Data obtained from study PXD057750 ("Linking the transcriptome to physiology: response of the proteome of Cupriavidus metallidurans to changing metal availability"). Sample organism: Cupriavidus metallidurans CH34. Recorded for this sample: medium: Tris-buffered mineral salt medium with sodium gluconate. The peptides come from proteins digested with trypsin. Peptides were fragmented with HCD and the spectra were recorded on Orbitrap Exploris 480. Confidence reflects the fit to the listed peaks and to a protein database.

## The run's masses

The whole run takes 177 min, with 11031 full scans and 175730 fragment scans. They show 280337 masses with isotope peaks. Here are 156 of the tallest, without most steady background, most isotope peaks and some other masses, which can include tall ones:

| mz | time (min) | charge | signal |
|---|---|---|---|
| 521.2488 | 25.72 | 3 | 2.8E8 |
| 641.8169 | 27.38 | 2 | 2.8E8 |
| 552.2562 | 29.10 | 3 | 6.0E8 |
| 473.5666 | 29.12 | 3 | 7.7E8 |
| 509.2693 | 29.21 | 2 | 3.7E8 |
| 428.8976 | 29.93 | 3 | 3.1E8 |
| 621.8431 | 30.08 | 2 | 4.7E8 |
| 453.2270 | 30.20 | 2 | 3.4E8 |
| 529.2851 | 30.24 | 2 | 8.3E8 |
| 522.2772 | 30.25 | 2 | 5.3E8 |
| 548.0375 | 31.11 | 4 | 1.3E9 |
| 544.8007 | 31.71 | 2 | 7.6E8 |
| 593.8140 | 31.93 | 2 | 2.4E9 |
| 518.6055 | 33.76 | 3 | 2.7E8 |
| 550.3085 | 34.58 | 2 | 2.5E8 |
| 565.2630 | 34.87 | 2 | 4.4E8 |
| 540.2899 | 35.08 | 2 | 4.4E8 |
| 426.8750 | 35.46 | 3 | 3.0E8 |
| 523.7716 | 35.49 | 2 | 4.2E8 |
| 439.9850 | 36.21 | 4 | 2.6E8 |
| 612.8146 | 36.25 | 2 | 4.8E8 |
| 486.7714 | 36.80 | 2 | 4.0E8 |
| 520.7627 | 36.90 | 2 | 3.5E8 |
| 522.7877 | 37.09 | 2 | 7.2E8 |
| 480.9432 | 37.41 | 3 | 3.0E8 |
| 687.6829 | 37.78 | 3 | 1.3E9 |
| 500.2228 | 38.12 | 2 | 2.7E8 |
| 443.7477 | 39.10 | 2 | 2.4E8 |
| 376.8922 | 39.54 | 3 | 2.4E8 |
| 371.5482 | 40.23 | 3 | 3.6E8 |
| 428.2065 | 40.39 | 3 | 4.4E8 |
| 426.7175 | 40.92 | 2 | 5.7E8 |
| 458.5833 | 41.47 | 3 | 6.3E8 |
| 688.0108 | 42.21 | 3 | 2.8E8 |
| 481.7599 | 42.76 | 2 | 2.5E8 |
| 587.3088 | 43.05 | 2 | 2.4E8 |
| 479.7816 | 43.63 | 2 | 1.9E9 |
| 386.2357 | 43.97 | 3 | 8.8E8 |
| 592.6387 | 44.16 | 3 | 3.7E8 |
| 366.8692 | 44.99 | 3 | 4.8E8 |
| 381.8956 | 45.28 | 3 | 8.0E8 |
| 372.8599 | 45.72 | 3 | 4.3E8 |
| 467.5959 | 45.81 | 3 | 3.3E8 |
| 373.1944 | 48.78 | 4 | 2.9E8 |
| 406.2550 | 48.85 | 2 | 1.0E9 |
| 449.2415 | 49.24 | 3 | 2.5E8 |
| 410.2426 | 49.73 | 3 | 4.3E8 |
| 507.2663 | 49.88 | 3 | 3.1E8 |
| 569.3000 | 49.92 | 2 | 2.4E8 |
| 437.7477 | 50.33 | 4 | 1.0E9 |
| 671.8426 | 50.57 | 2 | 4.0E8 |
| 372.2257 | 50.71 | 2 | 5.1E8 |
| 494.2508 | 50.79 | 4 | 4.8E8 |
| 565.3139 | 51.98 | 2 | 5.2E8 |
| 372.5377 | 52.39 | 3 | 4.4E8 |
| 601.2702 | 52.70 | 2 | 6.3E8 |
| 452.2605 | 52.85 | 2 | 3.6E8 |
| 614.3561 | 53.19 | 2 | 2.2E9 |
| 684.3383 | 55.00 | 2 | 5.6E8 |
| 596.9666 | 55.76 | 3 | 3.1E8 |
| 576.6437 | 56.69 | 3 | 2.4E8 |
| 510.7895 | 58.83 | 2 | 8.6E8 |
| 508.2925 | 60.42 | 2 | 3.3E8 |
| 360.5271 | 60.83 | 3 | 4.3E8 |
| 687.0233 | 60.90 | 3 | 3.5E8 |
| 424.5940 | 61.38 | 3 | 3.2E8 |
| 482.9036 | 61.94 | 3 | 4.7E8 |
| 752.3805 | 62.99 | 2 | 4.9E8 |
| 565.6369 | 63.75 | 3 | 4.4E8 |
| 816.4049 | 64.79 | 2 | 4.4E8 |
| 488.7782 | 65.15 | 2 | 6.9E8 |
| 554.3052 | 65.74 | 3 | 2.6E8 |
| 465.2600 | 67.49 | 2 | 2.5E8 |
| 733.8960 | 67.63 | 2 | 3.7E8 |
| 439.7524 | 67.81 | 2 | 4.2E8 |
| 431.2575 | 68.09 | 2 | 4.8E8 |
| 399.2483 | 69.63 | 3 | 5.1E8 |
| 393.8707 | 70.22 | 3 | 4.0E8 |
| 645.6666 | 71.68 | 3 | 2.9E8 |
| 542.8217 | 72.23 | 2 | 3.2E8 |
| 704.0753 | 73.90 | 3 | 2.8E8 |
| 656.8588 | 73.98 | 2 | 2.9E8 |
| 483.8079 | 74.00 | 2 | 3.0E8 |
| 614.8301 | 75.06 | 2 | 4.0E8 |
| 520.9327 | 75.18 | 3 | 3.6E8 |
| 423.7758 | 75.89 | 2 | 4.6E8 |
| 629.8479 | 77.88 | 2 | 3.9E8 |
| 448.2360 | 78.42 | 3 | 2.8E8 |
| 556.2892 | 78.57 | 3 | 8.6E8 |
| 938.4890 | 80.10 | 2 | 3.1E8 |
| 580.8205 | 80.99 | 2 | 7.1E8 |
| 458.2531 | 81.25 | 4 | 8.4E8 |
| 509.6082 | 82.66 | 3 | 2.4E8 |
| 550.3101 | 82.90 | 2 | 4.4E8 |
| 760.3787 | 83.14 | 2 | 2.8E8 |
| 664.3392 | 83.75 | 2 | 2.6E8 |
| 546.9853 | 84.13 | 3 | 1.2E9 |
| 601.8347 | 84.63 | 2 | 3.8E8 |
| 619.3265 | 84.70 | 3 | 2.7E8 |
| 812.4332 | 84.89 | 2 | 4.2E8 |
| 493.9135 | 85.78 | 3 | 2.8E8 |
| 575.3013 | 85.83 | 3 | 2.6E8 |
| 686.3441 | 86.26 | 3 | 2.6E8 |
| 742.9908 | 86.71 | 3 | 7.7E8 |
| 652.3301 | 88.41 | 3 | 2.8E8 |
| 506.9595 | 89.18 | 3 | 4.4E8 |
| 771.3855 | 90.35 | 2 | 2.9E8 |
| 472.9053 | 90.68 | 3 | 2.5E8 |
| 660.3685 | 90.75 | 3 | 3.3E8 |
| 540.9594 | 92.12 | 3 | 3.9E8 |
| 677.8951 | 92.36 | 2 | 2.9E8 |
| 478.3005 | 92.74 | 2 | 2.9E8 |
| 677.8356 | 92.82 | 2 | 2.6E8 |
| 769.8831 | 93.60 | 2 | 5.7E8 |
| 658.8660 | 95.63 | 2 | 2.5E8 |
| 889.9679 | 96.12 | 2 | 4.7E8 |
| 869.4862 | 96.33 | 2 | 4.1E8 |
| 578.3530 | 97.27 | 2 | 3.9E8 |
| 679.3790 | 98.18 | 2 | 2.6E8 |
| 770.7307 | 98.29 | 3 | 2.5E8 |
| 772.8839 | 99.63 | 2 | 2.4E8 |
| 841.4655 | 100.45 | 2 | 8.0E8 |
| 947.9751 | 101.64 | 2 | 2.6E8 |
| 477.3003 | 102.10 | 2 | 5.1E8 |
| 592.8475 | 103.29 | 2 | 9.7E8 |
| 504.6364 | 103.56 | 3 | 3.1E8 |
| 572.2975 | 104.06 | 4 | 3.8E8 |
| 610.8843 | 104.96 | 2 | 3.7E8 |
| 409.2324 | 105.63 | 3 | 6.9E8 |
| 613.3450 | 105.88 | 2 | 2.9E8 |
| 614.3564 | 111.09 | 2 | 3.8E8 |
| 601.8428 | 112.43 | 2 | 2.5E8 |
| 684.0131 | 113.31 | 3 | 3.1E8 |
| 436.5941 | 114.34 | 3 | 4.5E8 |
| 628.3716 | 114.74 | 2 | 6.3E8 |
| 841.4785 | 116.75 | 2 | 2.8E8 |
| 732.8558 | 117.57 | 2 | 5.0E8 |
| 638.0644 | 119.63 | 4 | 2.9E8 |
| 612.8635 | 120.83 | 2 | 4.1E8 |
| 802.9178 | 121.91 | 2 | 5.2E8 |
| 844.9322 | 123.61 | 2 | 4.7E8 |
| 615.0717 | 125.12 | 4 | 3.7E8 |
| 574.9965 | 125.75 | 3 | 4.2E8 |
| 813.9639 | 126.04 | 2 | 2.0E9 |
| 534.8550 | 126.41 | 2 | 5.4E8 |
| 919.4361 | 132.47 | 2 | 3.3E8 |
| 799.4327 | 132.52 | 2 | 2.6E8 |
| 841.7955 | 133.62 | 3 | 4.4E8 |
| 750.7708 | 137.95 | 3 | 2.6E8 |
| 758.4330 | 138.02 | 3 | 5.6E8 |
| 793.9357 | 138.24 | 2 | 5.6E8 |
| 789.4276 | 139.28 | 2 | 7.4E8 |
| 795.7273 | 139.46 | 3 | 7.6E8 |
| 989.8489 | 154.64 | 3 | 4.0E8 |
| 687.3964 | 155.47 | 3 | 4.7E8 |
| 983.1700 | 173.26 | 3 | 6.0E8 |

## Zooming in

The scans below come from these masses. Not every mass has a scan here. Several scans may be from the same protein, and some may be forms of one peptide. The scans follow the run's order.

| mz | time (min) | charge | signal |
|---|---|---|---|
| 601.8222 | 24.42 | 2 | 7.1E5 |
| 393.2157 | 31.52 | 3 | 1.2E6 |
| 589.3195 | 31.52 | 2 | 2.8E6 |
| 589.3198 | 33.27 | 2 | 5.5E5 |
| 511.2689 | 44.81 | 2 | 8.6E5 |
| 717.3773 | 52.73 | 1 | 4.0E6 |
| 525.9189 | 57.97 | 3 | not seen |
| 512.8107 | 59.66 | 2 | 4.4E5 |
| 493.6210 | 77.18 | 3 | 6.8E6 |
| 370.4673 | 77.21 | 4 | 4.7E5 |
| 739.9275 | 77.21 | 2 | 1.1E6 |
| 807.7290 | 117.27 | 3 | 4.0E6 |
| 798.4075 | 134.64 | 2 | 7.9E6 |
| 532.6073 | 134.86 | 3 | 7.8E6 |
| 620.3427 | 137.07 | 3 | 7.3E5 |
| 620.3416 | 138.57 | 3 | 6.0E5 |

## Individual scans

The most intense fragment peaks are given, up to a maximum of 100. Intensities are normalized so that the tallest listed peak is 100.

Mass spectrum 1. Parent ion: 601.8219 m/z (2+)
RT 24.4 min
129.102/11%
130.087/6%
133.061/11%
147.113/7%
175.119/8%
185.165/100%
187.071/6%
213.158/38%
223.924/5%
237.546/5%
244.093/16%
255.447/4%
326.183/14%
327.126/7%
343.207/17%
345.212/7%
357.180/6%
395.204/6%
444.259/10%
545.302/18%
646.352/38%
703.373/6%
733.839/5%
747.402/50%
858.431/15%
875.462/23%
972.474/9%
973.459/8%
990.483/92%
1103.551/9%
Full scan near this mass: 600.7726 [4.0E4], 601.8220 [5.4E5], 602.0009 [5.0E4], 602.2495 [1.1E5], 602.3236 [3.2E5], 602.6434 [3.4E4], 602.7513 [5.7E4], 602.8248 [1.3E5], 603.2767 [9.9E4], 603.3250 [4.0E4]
Fragment annotation: 175.119 -> y1 +R, 343.207 -> y3 +PA, 444.259 -> y4 +T, 545.302 -> y5 +T, 646.352 -> y6 +T, 747.402 -> y7 +T, 875.462 -> y8 +Q, 990.483 -> y9 +D, 1103.551 -> y10 +I, 213.158 -> b2 +VI, 326.183 -> y3-NH3, 858.431 -> y8-NH3, 972.474 -> y9-H2O, 973.459 -> y9-NH3, 185.165 -> a2, 244.093 -> int. DQ
Shortlist:
#1 VIDQTTTTPAR (prob. 0.99)
From: BON domain-containing protein (Rmet_4150, Q1LFQ9)

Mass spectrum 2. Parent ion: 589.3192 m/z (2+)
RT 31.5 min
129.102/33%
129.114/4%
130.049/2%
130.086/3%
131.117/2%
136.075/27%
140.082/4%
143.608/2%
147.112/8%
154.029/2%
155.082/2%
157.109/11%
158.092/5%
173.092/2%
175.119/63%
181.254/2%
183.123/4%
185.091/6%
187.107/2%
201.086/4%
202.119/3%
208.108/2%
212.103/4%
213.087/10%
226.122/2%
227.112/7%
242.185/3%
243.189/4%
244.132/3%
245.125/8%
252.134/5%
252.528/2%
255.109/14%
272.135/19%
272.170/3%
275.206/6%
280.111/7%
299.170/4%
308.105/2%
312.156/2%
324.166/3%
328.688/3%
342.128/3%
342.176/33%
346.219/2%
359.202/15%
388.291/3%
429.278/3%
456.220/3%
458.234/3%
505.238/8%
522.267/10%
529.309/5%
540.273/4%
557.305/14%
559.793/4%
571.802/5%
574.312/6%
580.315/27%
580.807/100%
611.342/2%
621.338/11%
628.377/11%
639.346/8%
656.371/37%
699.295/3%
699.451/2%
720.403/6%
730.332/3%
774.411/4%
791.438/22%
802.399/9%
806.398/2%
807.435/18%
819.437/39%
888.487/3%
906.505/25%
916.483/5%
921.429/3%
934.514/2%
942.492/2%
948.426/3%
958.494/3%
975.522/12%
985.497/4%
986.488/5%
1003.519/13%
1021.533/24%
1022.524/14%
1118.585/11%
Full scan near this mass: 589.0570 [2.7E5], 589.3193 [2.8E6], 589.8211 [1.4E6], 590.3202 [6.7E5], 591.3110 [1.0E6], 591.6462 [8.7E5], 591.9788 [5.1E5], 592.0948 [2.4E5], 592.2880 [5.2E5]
Fragment annotation: 175.119 -> y1 +R, 359.202 -> y3 +PS, 522.267 -> y4 +Y, 621.338 -> y5 +V, 720.403 -> y6 +V, 807.435 -> y7 +S, 906.505 -> y8 +V, 1021.533 -> y9 +D, 272.135 -> b2 +RD, 458.234 -> b4 +VS, 557.305 -> b5 +V, 656.371 -> b6 +V, 328.688 -> b6++, 819.437 -> b7 +Y, 916.483 -> b8 +P, 1003.519 -> b9 +S, 157.109 -> y1-H2O, 158.092 -> y1-NH3, 245.125 -> y2-NH3, 342.176 -> y3-NH3, 505.238 -> y4-NH3, 888.487 -> y8-H2O, 255.109 -> b2-NH3, 540.273 -> b5-NH3, 639.346 -> b6-NH3, 802.399 -> b7-NH3, 985.497 -> b9-H2O, 986.488 -> b9-NH3, 129.114 -> a1, 529.309 -> a5, 628.377 -> a6, 791.438 -> a7, 975.522 -> a9, 580.315 -> parent-H2O++, 580.807 -> parent-NH3++, 185.091 -> int. PS, 187.107 -> int. VS, 136.075 -> immonium Y
Shortlist:
#1 RDVSVVYPSR (prob. 0.99)
From: Transcriptional regulator, LysR family (Rmet_3570, Q1LHD4)

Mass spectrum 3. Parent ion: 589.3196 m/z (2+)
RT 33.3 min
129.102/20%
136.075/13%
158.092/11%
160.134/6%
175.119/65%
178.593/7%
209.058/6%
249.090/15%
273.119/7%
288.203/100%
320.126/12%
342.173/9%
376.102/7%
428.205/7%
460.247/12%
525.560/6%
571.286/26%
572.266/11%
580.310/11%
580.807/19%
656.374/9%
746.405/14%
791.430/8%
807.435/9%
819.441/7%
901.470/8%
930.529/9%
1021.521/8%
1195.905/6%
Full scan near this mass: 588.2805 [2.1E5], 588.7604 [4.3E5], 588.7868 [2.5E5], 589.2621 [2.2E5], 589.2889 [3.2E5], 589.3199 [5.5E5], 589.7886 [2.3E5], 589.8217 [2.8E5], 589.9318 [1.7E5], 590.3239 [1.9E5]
The same precursor as scan 2, but 2 min later. Shared peaks include scan 2's b6, b7, y1, y7 and y9.
Fragment annotation: 175.119 -> y1 +R, 807.435 -> y7, 1021.521 -> y9 +DV, 656.374 -> b6, 819.441 -> b7 +Y, 158.092 -> y1-NH3, 342.173 -> y3-NH3, 580.310 -> parent-H2O++, 580.807 -> parent-NH3++, 136.075 -> immonium Y
Shortlist:
#1 RDVSVVYPSR (prob. 0.99)
From: Transcriptional regulator, LysR family (Rmet_3570, Q1LHD4)

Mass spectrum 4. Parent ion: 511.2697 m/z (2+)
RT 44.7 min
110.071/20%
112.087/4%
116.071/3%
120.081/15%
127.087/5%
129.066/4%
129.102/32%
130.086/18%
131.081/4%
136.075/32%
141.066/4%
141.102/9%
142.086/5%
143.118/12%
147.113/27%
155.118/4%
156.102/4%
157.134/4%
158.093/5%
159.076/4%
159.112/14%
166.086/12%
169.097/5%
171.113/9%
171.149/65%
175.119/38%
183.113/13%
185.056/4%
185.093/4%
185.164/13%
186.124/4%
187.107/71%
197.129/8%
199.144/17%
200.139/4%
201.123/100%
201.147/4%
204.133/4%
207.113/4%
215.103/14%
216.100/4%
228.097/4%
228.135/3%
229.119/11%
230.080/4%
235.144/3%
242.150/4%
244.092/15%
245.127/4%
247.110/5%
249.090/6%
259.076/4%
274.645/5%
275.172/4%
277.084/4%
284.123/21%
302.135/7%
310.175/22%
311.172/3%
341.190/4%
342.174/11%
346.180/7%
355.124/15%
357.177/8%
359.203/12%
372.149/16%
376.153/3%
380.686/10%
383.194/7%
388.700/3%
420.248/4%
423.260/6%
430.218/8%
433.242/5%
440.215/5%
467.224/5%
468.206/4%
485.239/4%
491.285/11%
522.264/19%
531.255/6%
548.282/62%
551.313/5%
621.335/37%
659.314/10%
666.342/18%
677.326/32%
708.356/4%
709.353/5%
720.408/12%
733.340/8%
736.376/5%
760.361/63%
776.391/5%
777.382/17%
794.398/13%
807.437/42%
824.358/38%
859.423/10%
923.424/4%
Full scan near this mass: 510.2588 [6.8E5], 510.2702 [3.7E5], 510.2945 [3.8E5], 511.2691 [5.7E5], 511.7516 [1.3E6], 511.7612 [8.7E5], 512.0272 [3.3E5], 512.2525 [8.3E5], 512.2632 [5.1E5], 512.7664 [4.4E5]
Against scan 2, this peptide measures about 156.10 Da lighter. The peaks in common include that scan's y1, y3, y4, y5, y6 and y7. Shifted by that mass: that scan's b4 to 302.135 (b3 here).
Fragment annotation: 175.119 -> y1 +R, 359.203 -> y3 +PS, 522.264 -> y4 +Y, 621.335 -> y5 +V, 311.172 -> y5++, 720.408 -> y6 +V, 807.437 -> y7 +S, 215.103 -> b2 +DV, 302.135 -> b3 +S, 158.093 -> y1-NH3, 245.127 -> y2-NH3, 341.190 -> y3-H2O, 342.174 -> y3-NH3, 284.123 -> b3-H2O, 383.194 -> b4-H2O, 187.107 -> a2, 112.087 -> immonium R-NH3, 136.075 -> immonium Y
Shortlist:
#1 DVSVVYPSR (prob. 0.99)
From: Transcriptional regulator, LysR family (Rmet_3570, Q1LHD4)
Probably co-isolated: VVM(ox)EPFER, charge 2, m/z 511.75; its peaks: 199.144 -> b2, 346.180 -> b3, 548.282 -> y4, 677.326 -> y5, 824.358 -> y6, 923.424 -> y7

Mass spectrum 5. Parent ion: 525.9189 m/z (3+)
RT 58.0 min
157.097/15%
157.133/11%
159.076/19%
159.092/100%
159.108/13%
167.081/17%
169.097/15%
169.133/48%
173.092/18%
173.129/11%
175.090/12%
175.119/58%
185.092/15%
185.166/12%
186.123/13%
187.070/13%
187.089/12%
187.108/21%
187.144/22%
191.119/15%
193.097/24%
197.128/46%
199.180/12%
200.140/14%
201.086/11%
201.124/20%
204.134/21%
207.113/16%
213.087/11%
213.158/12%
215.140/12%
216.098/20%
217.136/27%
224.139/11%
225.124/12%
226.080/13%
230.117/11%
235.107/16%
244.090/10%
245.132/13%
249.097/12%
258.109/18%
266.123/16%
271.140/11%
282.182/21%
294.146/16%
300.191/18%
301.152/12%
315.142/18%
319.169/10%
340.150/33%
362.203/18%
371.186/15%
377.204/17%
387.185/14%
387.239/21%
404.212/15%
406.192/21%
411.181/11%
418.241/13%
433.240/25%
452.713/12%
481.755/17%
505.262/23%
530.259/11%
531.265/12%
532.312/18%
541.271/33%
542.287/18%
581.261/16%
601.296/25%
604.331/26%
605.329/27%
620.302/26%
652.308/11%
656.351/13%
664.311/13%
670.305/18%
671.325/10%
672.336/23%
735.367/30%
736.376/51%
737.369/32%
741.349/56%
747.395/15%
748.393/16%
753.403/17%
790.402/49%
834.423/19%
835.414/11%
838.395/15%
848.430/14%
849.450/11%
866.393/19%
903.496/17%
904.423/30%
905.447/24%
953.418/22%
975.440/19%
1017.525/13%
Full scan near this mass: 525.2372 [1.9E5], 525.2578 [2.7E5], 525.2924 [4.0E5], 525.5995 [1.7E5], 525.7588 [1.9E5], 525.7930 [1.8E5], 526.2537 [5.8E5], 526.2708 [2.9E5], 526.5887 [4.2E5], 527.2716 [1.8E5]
Fragment annotation: none made
Shortlist: unassigned

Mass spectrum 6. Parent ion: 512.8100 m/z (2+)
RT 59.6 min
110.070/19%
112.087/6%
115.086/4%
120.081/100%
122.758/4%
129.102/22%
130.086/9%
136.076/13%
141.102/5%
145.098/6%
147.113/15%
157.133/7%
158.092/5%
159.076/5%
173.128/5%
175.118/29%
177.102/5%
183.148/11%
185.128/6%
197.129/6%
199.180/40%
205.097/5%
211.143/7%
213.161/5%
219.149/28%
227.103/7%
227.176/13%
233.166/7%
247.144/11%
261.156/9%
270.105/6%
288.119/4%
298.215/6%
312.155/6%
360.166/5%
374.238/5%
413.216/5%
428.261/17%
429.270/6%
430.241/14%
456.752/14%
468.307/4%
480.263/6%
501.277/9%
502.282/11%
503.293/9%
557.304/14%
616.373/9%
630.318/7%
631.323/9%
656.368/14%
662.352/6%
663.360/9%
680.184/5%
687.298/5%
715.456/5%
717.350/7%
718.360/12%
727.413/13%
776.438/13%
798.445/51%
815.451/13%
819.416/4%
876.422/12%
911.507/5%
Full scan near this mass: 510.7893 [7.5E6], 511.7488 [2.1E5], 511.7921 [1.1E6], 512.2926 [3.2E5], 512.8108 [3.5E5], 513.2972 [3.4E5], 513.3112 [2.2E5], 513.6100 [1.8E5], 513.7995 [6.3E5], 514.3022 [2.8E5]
Fragment annotation: 175.118 -> y1 +R, 428.261 -> y4 +GPV, 557.304 -> y5 +E, 656.368 -> y6 +V, 727.413 -> y7 +A, 798.445 -> y8 +A, 227.176 -> b2 +LL, 298.215 -> b3 +A, 158.092 -> y1-NH3, 199.180 -> a2, 112.087 -> immonium R-NH3
Shortlist:
#1 LLAAVEGPVR (prob. 0.99)
From: Lipoprotein (Rmet_0997, Q1LPP3)

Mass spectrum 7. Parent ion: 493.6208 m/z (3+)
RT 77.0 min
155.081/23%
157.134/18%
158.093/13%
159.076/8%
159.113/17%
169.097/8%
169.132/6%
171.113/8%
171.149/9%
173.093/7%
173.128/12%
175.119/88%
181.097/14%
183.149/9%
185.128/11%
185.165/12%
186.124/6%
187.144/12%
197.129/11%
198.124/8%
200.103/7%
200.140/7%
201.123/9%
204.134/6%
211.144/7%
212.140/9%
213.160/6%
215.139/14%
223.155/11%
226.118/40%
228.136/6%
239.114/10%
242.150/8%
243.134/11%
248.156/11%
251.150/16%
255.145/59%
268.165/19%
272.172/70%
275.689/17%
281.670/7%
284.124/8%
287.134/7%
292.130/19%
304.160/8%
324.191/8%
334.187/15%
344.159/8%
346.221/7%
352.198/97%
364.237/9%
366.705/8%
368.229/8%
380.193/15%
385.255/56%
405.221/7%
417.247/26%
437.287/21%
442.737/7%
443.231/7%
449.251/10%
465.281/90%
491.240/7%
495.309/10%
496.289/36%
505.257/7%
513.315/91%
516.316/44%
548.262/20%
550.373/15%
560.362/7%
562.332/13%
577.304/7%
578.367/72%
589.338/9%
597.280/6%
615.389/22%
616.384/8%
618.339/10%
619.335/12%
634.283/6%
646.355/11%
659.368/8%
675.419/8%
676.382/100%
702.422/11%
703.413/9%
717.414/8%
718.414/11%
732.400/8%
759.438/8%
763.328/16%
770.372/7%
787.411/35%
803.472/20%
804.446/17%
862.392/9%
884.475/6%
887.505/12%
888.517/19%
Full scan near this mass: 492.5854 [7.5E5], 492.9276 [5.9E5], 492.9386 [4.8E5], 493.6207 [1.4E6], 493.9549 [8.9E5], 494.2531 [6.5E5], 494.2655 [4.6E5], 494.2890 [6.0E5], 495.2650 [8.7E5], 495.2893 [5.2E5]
Fragment annotation: 175.119 -> y1 +R, 272.172 -> y2 +P, 385.255 -> y3 +L, 513.315 -> y4 +Q, 676.382 -> y5 +Y, 215.139 -> b2 +LT, 352.198 -> b3 +H, 465.281 -> b4 +I, 578.367 -> b5 +L, 675.419 -> b6 +P, 803.472 -> b7 +Q, 158.093 -> y1-NH3, 255.145 -> y2-NH3, 368.229 -> y3-NH3, 496.289 -> y4-NH3, 787.411 -> y6-NH3, 442.737 -> y7-NH3++, 197.129 -> b2-H2O, 334.187 -> b3-H2O, 187.144 -> a2, 437.287 -> a4, 550.373 -> a5, 183.149 -> int. LP-CO, 198.124 -> int. PQ-CO, 211.144 -> int. LP, 223.155 -> int. HI-CO, 226.118 -> int. PQ, 239.114 -> int. TH, 242.150 -> int. QL, 251.150 -> int. HI, 292.130 -> int. QY, 364.237 -> int. HIL
Shortlist:
#1 LTHILPQYQLPR (prob. 0.99)
From: Transcriptional regulator, LysR family (Rmet_3570, Q1LHD4)

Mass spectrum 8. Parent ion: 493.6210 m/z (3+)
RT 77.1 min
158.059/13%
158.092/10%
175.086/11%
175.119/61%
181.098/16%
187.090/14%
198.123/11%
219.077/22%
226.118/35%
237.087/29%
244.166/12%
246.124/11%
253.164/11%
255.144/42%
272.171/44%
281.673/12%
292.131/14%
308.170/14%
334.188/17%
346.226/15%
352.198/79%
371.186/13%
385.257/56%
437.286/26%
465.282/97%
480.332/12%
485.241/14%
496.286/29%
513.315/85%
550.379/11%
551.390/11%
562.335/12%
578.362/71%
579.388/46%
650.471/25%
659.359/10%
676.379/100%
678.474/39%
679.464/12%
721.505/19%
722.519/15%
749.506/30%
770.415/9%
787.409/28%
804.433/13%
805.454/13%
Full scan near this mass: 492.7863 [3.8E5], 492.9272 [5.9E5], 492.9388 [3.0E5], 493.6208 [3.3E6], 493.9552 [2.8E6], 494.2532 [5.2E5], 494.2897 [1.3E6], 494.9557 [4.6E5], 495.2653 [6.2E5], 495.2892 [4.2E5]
The same precursor as scan 7 and at about the same time. Recurring here: that scan's b3, b4, b5, y1, y2, y3, y4 and y5.
Fragment annotation: 175.119 -> y1 +R, 272.171 -> y2 +P, 385.257 -> y3 +L, 513.315 -> y4 +Q, 676.379 -> y5 +Y, 804.433 -> y6 +Q, 352.198 -> b3 +LTH, 465.282 -> b4 +I, 578.362 -> b5 +L, 158.092 -> y1-NH3, 255.144 -> y2-NH3, 496.286 -> y4-NH3, 659.359 -> y5-NH3, 787.409 -> y6-NH3, 334.188 -> b3-H2O, 437.286 -> a4, 198.123 -> int. PQ-CO, 226.118 -> int. PQ, 292.131 -> int. QY
Shortlist:
#1 LTHILPQYQLPR (prob. 0.99)
From: Transcriptional regulator, LysR family (Rmet_3570, Q1LHD4)

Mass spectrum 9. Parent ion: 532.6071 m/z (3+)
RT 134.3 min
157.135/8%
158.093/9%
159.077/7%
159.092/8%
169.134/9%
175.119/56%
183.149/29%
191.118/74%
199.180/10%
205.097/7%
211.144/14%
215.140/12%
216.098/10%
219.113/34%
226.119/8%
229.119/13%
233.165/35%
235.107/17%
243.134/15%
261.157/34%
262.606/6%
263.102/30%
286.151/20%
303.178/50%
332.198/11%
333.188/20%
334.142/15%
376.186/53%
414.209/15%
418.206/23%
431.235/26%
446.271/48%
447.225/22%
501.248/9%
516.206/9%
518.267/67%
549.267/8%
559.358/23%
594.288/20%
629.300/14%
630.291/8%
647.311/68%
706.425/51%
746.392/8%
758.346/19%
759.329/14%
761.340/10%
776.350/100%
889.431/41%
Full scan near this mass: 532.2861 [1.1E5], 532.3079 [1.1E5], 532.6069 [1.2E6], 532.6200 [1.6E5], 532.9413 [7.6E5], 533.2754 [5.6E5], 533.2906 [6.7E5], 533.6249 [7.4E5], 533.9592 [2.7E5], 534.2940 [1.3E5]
Fragment annotation: 175.119 -> y1 +R, 303.178 -> y2 +Q, 431.235 -> y3 +Q, 518.267 -> y4 +S, 647.311 -> y5 +E, 776.350 -> y6 +E, 889.431 -> y7 +L, 219.113 -> b2 +AF, 332.198 -> b3 +I, 447.225 -> b4 +D, 594.288 -> b5 +F, 158.093 -> y1-NH3, 286.151 -> y2-NH3, 414.209 -> y3-NH3, 501.248 -> y4-NH3, 629.300 -> y5-H2O, 630.291 -> y5-NH3, 758.346 -> y6-H2O, 759.329 -> y6-NH3, 191.118 -> a2, 215.140 -> int. LE-CO, 216.098 -> int. SQ, 229.119 -> int. ID, 235.107 -> int. DF-CO, 243.134 -> int. LE, 263.102 -> int. DF, 376.186 -> int. FID
Shortlist:
#1 AFIDFLLEESQQR (prob. 0.99)
From: Transcriptional regulator, LysR family (Rmet_3570, Q1LHD4)
Probably co-isolated: QVSFTDTIFIIGTR, charge 3, m/z 533.29; its peaks: 333.188 -> y3, 446.271 -> y4, 559.358 -> y5, 706.425 -> y6

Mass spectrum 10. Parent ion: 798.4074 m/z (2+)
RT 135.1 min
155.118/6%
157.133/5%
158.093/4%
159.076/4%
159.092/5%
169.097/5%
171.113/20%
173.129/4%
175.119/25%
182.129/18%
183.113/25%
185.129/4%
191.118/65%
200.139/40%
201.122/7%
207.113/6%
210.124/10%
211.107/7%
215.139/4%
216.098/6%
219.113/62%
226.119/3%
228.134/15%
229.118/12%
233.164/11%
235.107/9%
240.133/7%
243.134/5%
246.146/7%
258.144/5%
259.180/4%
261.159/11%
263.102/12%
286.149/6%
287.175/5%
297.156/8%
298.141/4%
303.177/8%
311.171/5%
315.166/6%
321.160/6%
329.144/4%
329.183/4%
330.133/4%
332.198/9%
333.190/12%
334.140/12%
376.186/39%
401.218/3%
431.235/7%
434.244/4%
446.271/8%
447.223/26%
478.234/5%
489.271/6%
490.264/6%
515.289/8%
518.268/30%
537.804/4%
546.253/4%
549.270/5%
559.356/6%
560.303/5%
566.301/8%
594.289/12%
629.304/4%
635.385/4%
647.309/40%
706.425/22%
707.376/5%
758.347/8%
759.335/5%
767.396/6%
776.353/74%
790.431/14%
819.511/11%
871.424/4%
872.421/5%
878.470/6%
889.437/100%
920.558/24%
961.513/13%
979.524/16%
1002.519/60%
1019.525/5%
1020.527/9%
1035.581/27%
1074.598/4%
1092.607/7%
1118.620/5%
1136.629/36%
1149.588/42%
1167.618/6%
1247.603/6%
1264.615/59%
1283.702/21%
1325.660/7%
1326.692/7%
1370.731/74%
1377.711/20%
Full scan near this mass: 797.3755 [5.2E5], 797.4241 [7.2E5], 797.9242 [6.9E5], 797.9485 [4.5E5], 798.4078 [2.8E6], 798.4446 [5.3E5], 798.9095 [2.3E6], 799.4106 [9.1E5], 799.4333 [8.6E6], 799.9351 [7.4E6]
Same neutral mass as scan 9, at another charge. Shared peaks include that scan's b5, y1, y2, y3, y4, y5, y6 and y7.
Fragment annotation: 175.119 -> y1 +R, 303.177 -> y2 +Q, 431.235 -> y3 +Q, 518.268 -> y4 +S, 647.309 -> y5 +E, 776.353 -> y6 +E, 889.437 -> y7 +L, 1002.519 -> y8 +L, 1149.588 -> y9 +F, 1264.615 -> y10 +D, 1377.711 -> y11 +I, 219.113 -> b2 +AF, 332.198 -> b3 +I, 447.223 -> b4 +D, 594.289 -> b5 +F, 707.376 -> b6 +L, 158.093 -> y1-NH3, 286.149 -> y2-NH3, 629.304 -> y5-H2O, 758.347 -> y6-H2O, 871.424 -> y7-H2O, 191.118 -> a2, 201.122 -> int. ID-CO, 215.139 -> int. LE-CO, 216.098 -> int. SQ, 229.118 -> int. ID, 233.164 -> int. FI-CO, 235.107 -> int. DF-CO, 243.134 -> int. LE, 261.159 -> int. FI, 263.102 -> int. DF, 376.186 -> int. FID, 489.271 -> int. IDFL
Shortlist:
#1 AFIDFLLEESQQR (prob. 0.99)
From: Transcriptional regulator, LysR family (Rmet_3570, Q1LHD4)

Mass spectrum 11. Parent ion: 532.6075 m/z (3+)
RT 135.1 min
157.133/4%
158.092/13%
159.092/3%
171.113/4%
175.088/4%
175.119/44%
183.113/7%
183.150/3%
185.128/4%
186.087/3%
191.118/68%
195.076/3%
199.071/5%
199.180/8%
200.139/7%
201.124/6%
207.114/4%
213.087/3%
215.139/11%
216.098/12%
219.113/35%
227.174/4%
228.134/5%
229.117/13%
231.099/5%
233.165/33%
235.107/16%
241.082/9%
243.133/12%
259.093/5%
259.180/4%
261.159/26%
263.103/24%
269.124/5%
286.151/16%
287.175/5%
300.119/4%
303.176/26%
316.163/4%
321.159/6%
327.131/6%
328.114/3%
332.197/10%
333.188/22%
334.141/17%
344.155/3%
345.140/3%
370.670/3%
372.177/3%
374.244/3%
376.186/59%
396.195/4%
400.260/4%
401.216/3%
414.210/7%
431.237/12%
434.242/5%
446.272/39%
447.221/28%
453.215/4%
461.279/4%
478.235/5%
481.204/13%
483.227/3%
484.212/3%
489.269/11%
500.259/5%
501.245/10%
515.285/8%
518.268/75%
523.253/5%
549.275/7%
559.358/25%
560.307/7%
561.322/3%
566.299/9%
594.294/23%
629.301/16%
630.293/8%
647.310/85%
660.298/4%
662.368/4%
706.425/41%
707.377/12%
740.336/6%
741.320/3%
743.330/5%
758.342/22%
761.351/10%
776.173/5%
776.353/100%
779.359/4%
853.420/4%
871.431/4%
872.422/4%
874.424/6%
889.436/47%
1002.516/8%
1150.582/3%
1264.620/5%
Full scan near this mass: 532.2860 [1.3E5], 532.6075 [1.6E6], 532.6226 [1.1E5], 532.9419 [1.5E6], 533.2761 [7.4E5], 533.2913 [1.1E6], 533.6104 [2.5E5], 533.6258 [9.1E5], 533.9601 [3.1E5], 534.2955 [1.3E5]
The same neutral mass as scan 10, in a different charge state and at about the same time. Shared peaks include that scan's y2, y3, y4, y5, y6, y7, y8 and y10.
Fragment annotation: 175.119 -> y1 +R, 303.176 -> y2 +Q, 431.237 -> y3 +Q, 518.268 -> y4 +S, 647.310 -> y5 +E, 776.353 -> y6 +E, 889.436 -> y7 +L, 1002.516 -> y8 +L, 1264.620 -> y10 +DF, 219.113 -> b2 +AF, 332.197 -> b3 +I, 447.221 -> b4 +D, 594.294 -> b5 +F, 707.377 -> b6 +L, 158.092 -> y1-NH3, 286.151 -> y2-NH3, 414.210 -> y3-NH3, 500.259 -> y4-H2O, 501.245 -> y4-NH3, 629.301 -> y5-H2O, 758.342 -> y6-H2O, 871.431 -> y7-H2O, 566.299 -> y9-H2O++, 191.118 -> a2, 199.180 -> int. LL-CO, 201.124 -> int. ID-CO, 215.139 -> int. LE-CO, 216.098 -> int. SQ, 227.174 -> int. LL, 229.117 -> int. ID, 231.099 -> int. EE-CO, 233.165 -> int. FI-CO, 235.107 -> int. DF-CO, 241.082 -> int. EE-H2O, 243.133 -> int. LE, 259.093 -> int. EE, 261.159 -> int. FI, 263.103 -> int. DF, 327.131 -> int. ESQ-H2O, 344.155 -> int. SQQ, 345.140 -> int. ESQ, 372.177 -> int. LEE, 374.244 -> int. FLL, 376.186 -> int. FID, 489.269 -> int. IDFL, 523.253 -> int. FIDF
Shortlist:
#1 AFIDFLLEESQQR (prob. 0.99)
From: Transcriptional regulator, LysR family (Rmet_3570, Q1LHD4)

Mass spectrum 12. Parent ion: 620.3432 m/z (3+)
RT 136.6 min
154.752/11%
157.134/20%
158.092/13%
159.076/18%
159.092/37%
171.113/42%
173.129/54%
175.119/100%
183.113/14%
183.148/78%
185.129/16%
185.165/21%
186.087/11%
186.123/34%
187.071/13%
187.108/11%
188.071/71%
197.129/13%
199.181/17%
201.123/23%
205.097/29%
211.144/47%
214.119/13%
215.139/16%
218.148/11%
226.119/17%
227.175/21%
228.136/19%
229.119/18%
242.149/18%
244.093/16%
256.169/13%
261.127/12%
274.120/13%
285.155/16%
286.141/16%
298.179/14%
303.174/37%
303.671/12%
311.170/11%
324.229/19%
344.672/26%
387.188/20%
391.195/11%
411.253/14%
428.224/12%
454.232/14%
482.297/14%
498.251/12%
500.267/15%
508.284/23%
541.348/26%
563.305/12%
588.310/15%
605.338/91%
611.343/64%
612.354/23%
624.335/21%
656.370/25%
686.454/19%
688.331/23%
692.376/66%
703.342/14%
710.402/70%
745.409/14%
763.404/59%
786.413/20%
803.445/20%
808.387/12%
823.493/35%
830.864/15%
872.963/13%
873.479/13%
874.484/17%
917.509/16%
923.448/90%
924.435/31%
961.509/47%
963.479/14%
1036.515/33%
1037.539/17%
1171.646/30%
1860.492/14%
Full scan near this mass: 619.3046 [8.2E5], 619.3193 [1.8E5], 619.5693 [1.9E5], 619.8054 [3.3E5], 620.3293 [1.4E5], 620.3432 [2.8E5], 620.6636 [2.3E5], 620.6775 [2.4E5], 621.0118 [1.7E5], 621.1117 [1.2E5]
Fragment annotation: 175.119 -> y1 +R, 508.284 -> y4 +GYL, 605.338 -> y5 +P, 303.174 -> y5++, 692.376 -> y6 +S, 763.404 -> y7 +A, 923.448 -> y8 +C(cam), 1036.515 -> y9 +L, 211.144 -> b2 +PL, 324.229 -> b3 +I, 411.253 -> b4 +S, 482.297 -> b5 +A, 611.343 -> b6 +E, 710.402 -> b7 +V, 823.493 -> b8 +I, 158.092 -> y1-NH3, 588.310 -> y5-NH3, 745.409 -> y7-H2O, 872.963 -> y16-NH3++, 183.148 -> a2, 159.076 -> int. SA, 173.129 -> int. IS-CO, 183.113 -> int. IS-H2O, 199.181 -> int. LI-CO, 201.123 -> int. IS, 227.175 -> int. LI, 229.119 -> int. EV, 274.120 -> int. LC(cam), 387.188 -> int. SAEV
Shortlist:
#1 PLISAEVILC(cam)ASPGYLR (prob. 0.99)
From: Transcriptional regulator, LysR family (Rmet_3570, Q1LHD4)

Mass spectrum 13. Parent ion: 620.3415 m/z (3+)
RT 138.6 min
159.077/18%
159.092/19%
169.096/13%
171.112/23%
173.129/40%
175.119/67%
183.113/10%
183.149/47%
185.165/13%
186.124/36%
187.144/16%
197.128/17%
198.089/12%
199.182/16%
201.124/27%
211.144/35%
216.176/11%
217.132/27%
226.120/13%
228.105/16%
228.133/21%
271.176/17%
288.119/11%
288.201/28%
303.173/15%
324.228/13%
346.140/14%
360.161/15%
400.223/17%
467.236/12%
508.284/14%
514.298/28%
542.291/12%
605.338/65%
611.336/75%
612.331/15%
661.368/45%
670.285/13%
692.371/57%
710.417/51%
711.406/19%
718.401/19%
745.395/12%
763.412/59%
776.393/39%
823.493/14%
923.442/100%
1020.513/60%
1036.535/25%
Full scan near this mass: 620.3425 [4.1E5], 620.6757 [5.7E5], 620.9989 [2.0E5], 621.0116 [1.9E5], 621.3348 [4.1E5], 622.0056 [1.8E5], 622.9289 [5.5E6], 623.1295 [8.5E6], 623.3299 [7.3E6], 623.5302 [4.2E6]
Same precursor as scan 12, but 2 min later. Recurring here: that scan's y1, y4, y5, y5++, y6, y7, y8 and y9.
Fragment annotation: 175.119 -> y1 +R, 288.201 -> y2 +L, 508.284 -> y4 +GY, 605.338 -> y5 +P, 303.173 -> y5++, 692.371 -> y6 +S, 763.412 -> y7 +A, 923.442 -> y8 +C(cam), 1036.535 -> y9 +L, 211.144 -> b2 +PL, 324.228 -> b3 +I, 611.336 -> b6 +SAE, 710.417 -> b7 +V, 823.493 -> b8 +I, 271.176 -> y2-NH3, 745.395 -> y7-H2O, 183.149 -> a2, 159.077 -> int. SA, 173.129 -> int. IS-CO, 183.113 -> int. IS-H2O, 201.124 -> int. IS, 288.119 -> int. SAE
Shortlist:
#1 PLISAEVILC(cam)ASPGYLR (prob. 0.99)
From: Transcriptional regulator, LysR family (Rmet_3570, Q1LHD4)

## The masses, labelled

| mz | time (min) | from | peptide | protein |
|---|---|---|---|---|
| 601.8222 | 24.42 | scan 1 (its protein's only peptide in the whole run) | VIDQTTTTPAR | BON domain-containing protein (Q1LFQ9) (rests on one peptide) |
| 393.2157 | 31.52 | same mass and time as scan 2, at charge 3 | RDVSVVYPSR | Transcriptional regulator, LysR family (Q1LHD4) |
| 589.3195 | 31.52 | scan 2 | RDVSVVYPSR | Transcriptional regulator, LysR family (Q1LHD4) |
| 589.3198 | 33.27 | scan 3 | RDVSVVYPSR | Transcriptional regulator, LysR family (Q1LHD4) |
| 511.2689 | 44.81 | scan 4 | DVSVVYPSR | Transcriptional regulator, LysR family (Q1LHD4) |
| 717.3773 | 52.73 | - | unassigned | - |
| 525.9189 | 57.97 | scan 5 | unassigned | - |
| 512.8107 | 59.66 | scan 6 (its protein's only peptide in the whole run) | LLAAVEGPVR | Lipoprotein (Q1LPP3) (rests on one peptide) |
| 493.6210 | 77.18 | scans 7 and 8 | LTHILPQYQLPR | Transcriptional regulator, LysR family (Q1LHD4) |
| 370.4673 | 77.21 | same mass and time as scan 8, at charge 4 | LTHILPQYQLPR | Transcriptional regulator, LysR family (Q1LHD4) |
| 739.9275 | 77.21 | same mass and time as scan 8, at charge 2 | LTHILPQYQLPR | Transcriptional regulator, LysR family (Q1LHD4) |
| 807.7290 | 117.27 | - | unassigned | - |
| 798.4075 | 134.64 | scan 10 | AFIDFLLEESQQR | Transcriptional regulator, LysR family (Q1LHD4) |
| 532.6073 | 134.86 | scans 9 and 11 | AFIDFLLEESQQR | Transcriptional regulator, LysR family (Q1LHD4) |
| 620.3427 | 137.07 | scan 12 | PLISAEVILC(cam)ASPGYLR | Transcriptional regulator, LysR family (Q1LHD4) |
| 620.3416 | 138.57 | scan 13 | PLISAEVILC(cam)ASPGYLR | Transcriptional regulator, LysR family (Q1LHD4) |

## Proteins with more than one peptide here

- Scans 2, 3, 4, 7, 8, 9, 10, 11, 12 and 13: 5 peptides of Transcriptional regulator, LysR family (Rmet_3570, Q1LHD4). These scans cover residues 158-174, 254-275 and 284-296 of its 310 residues.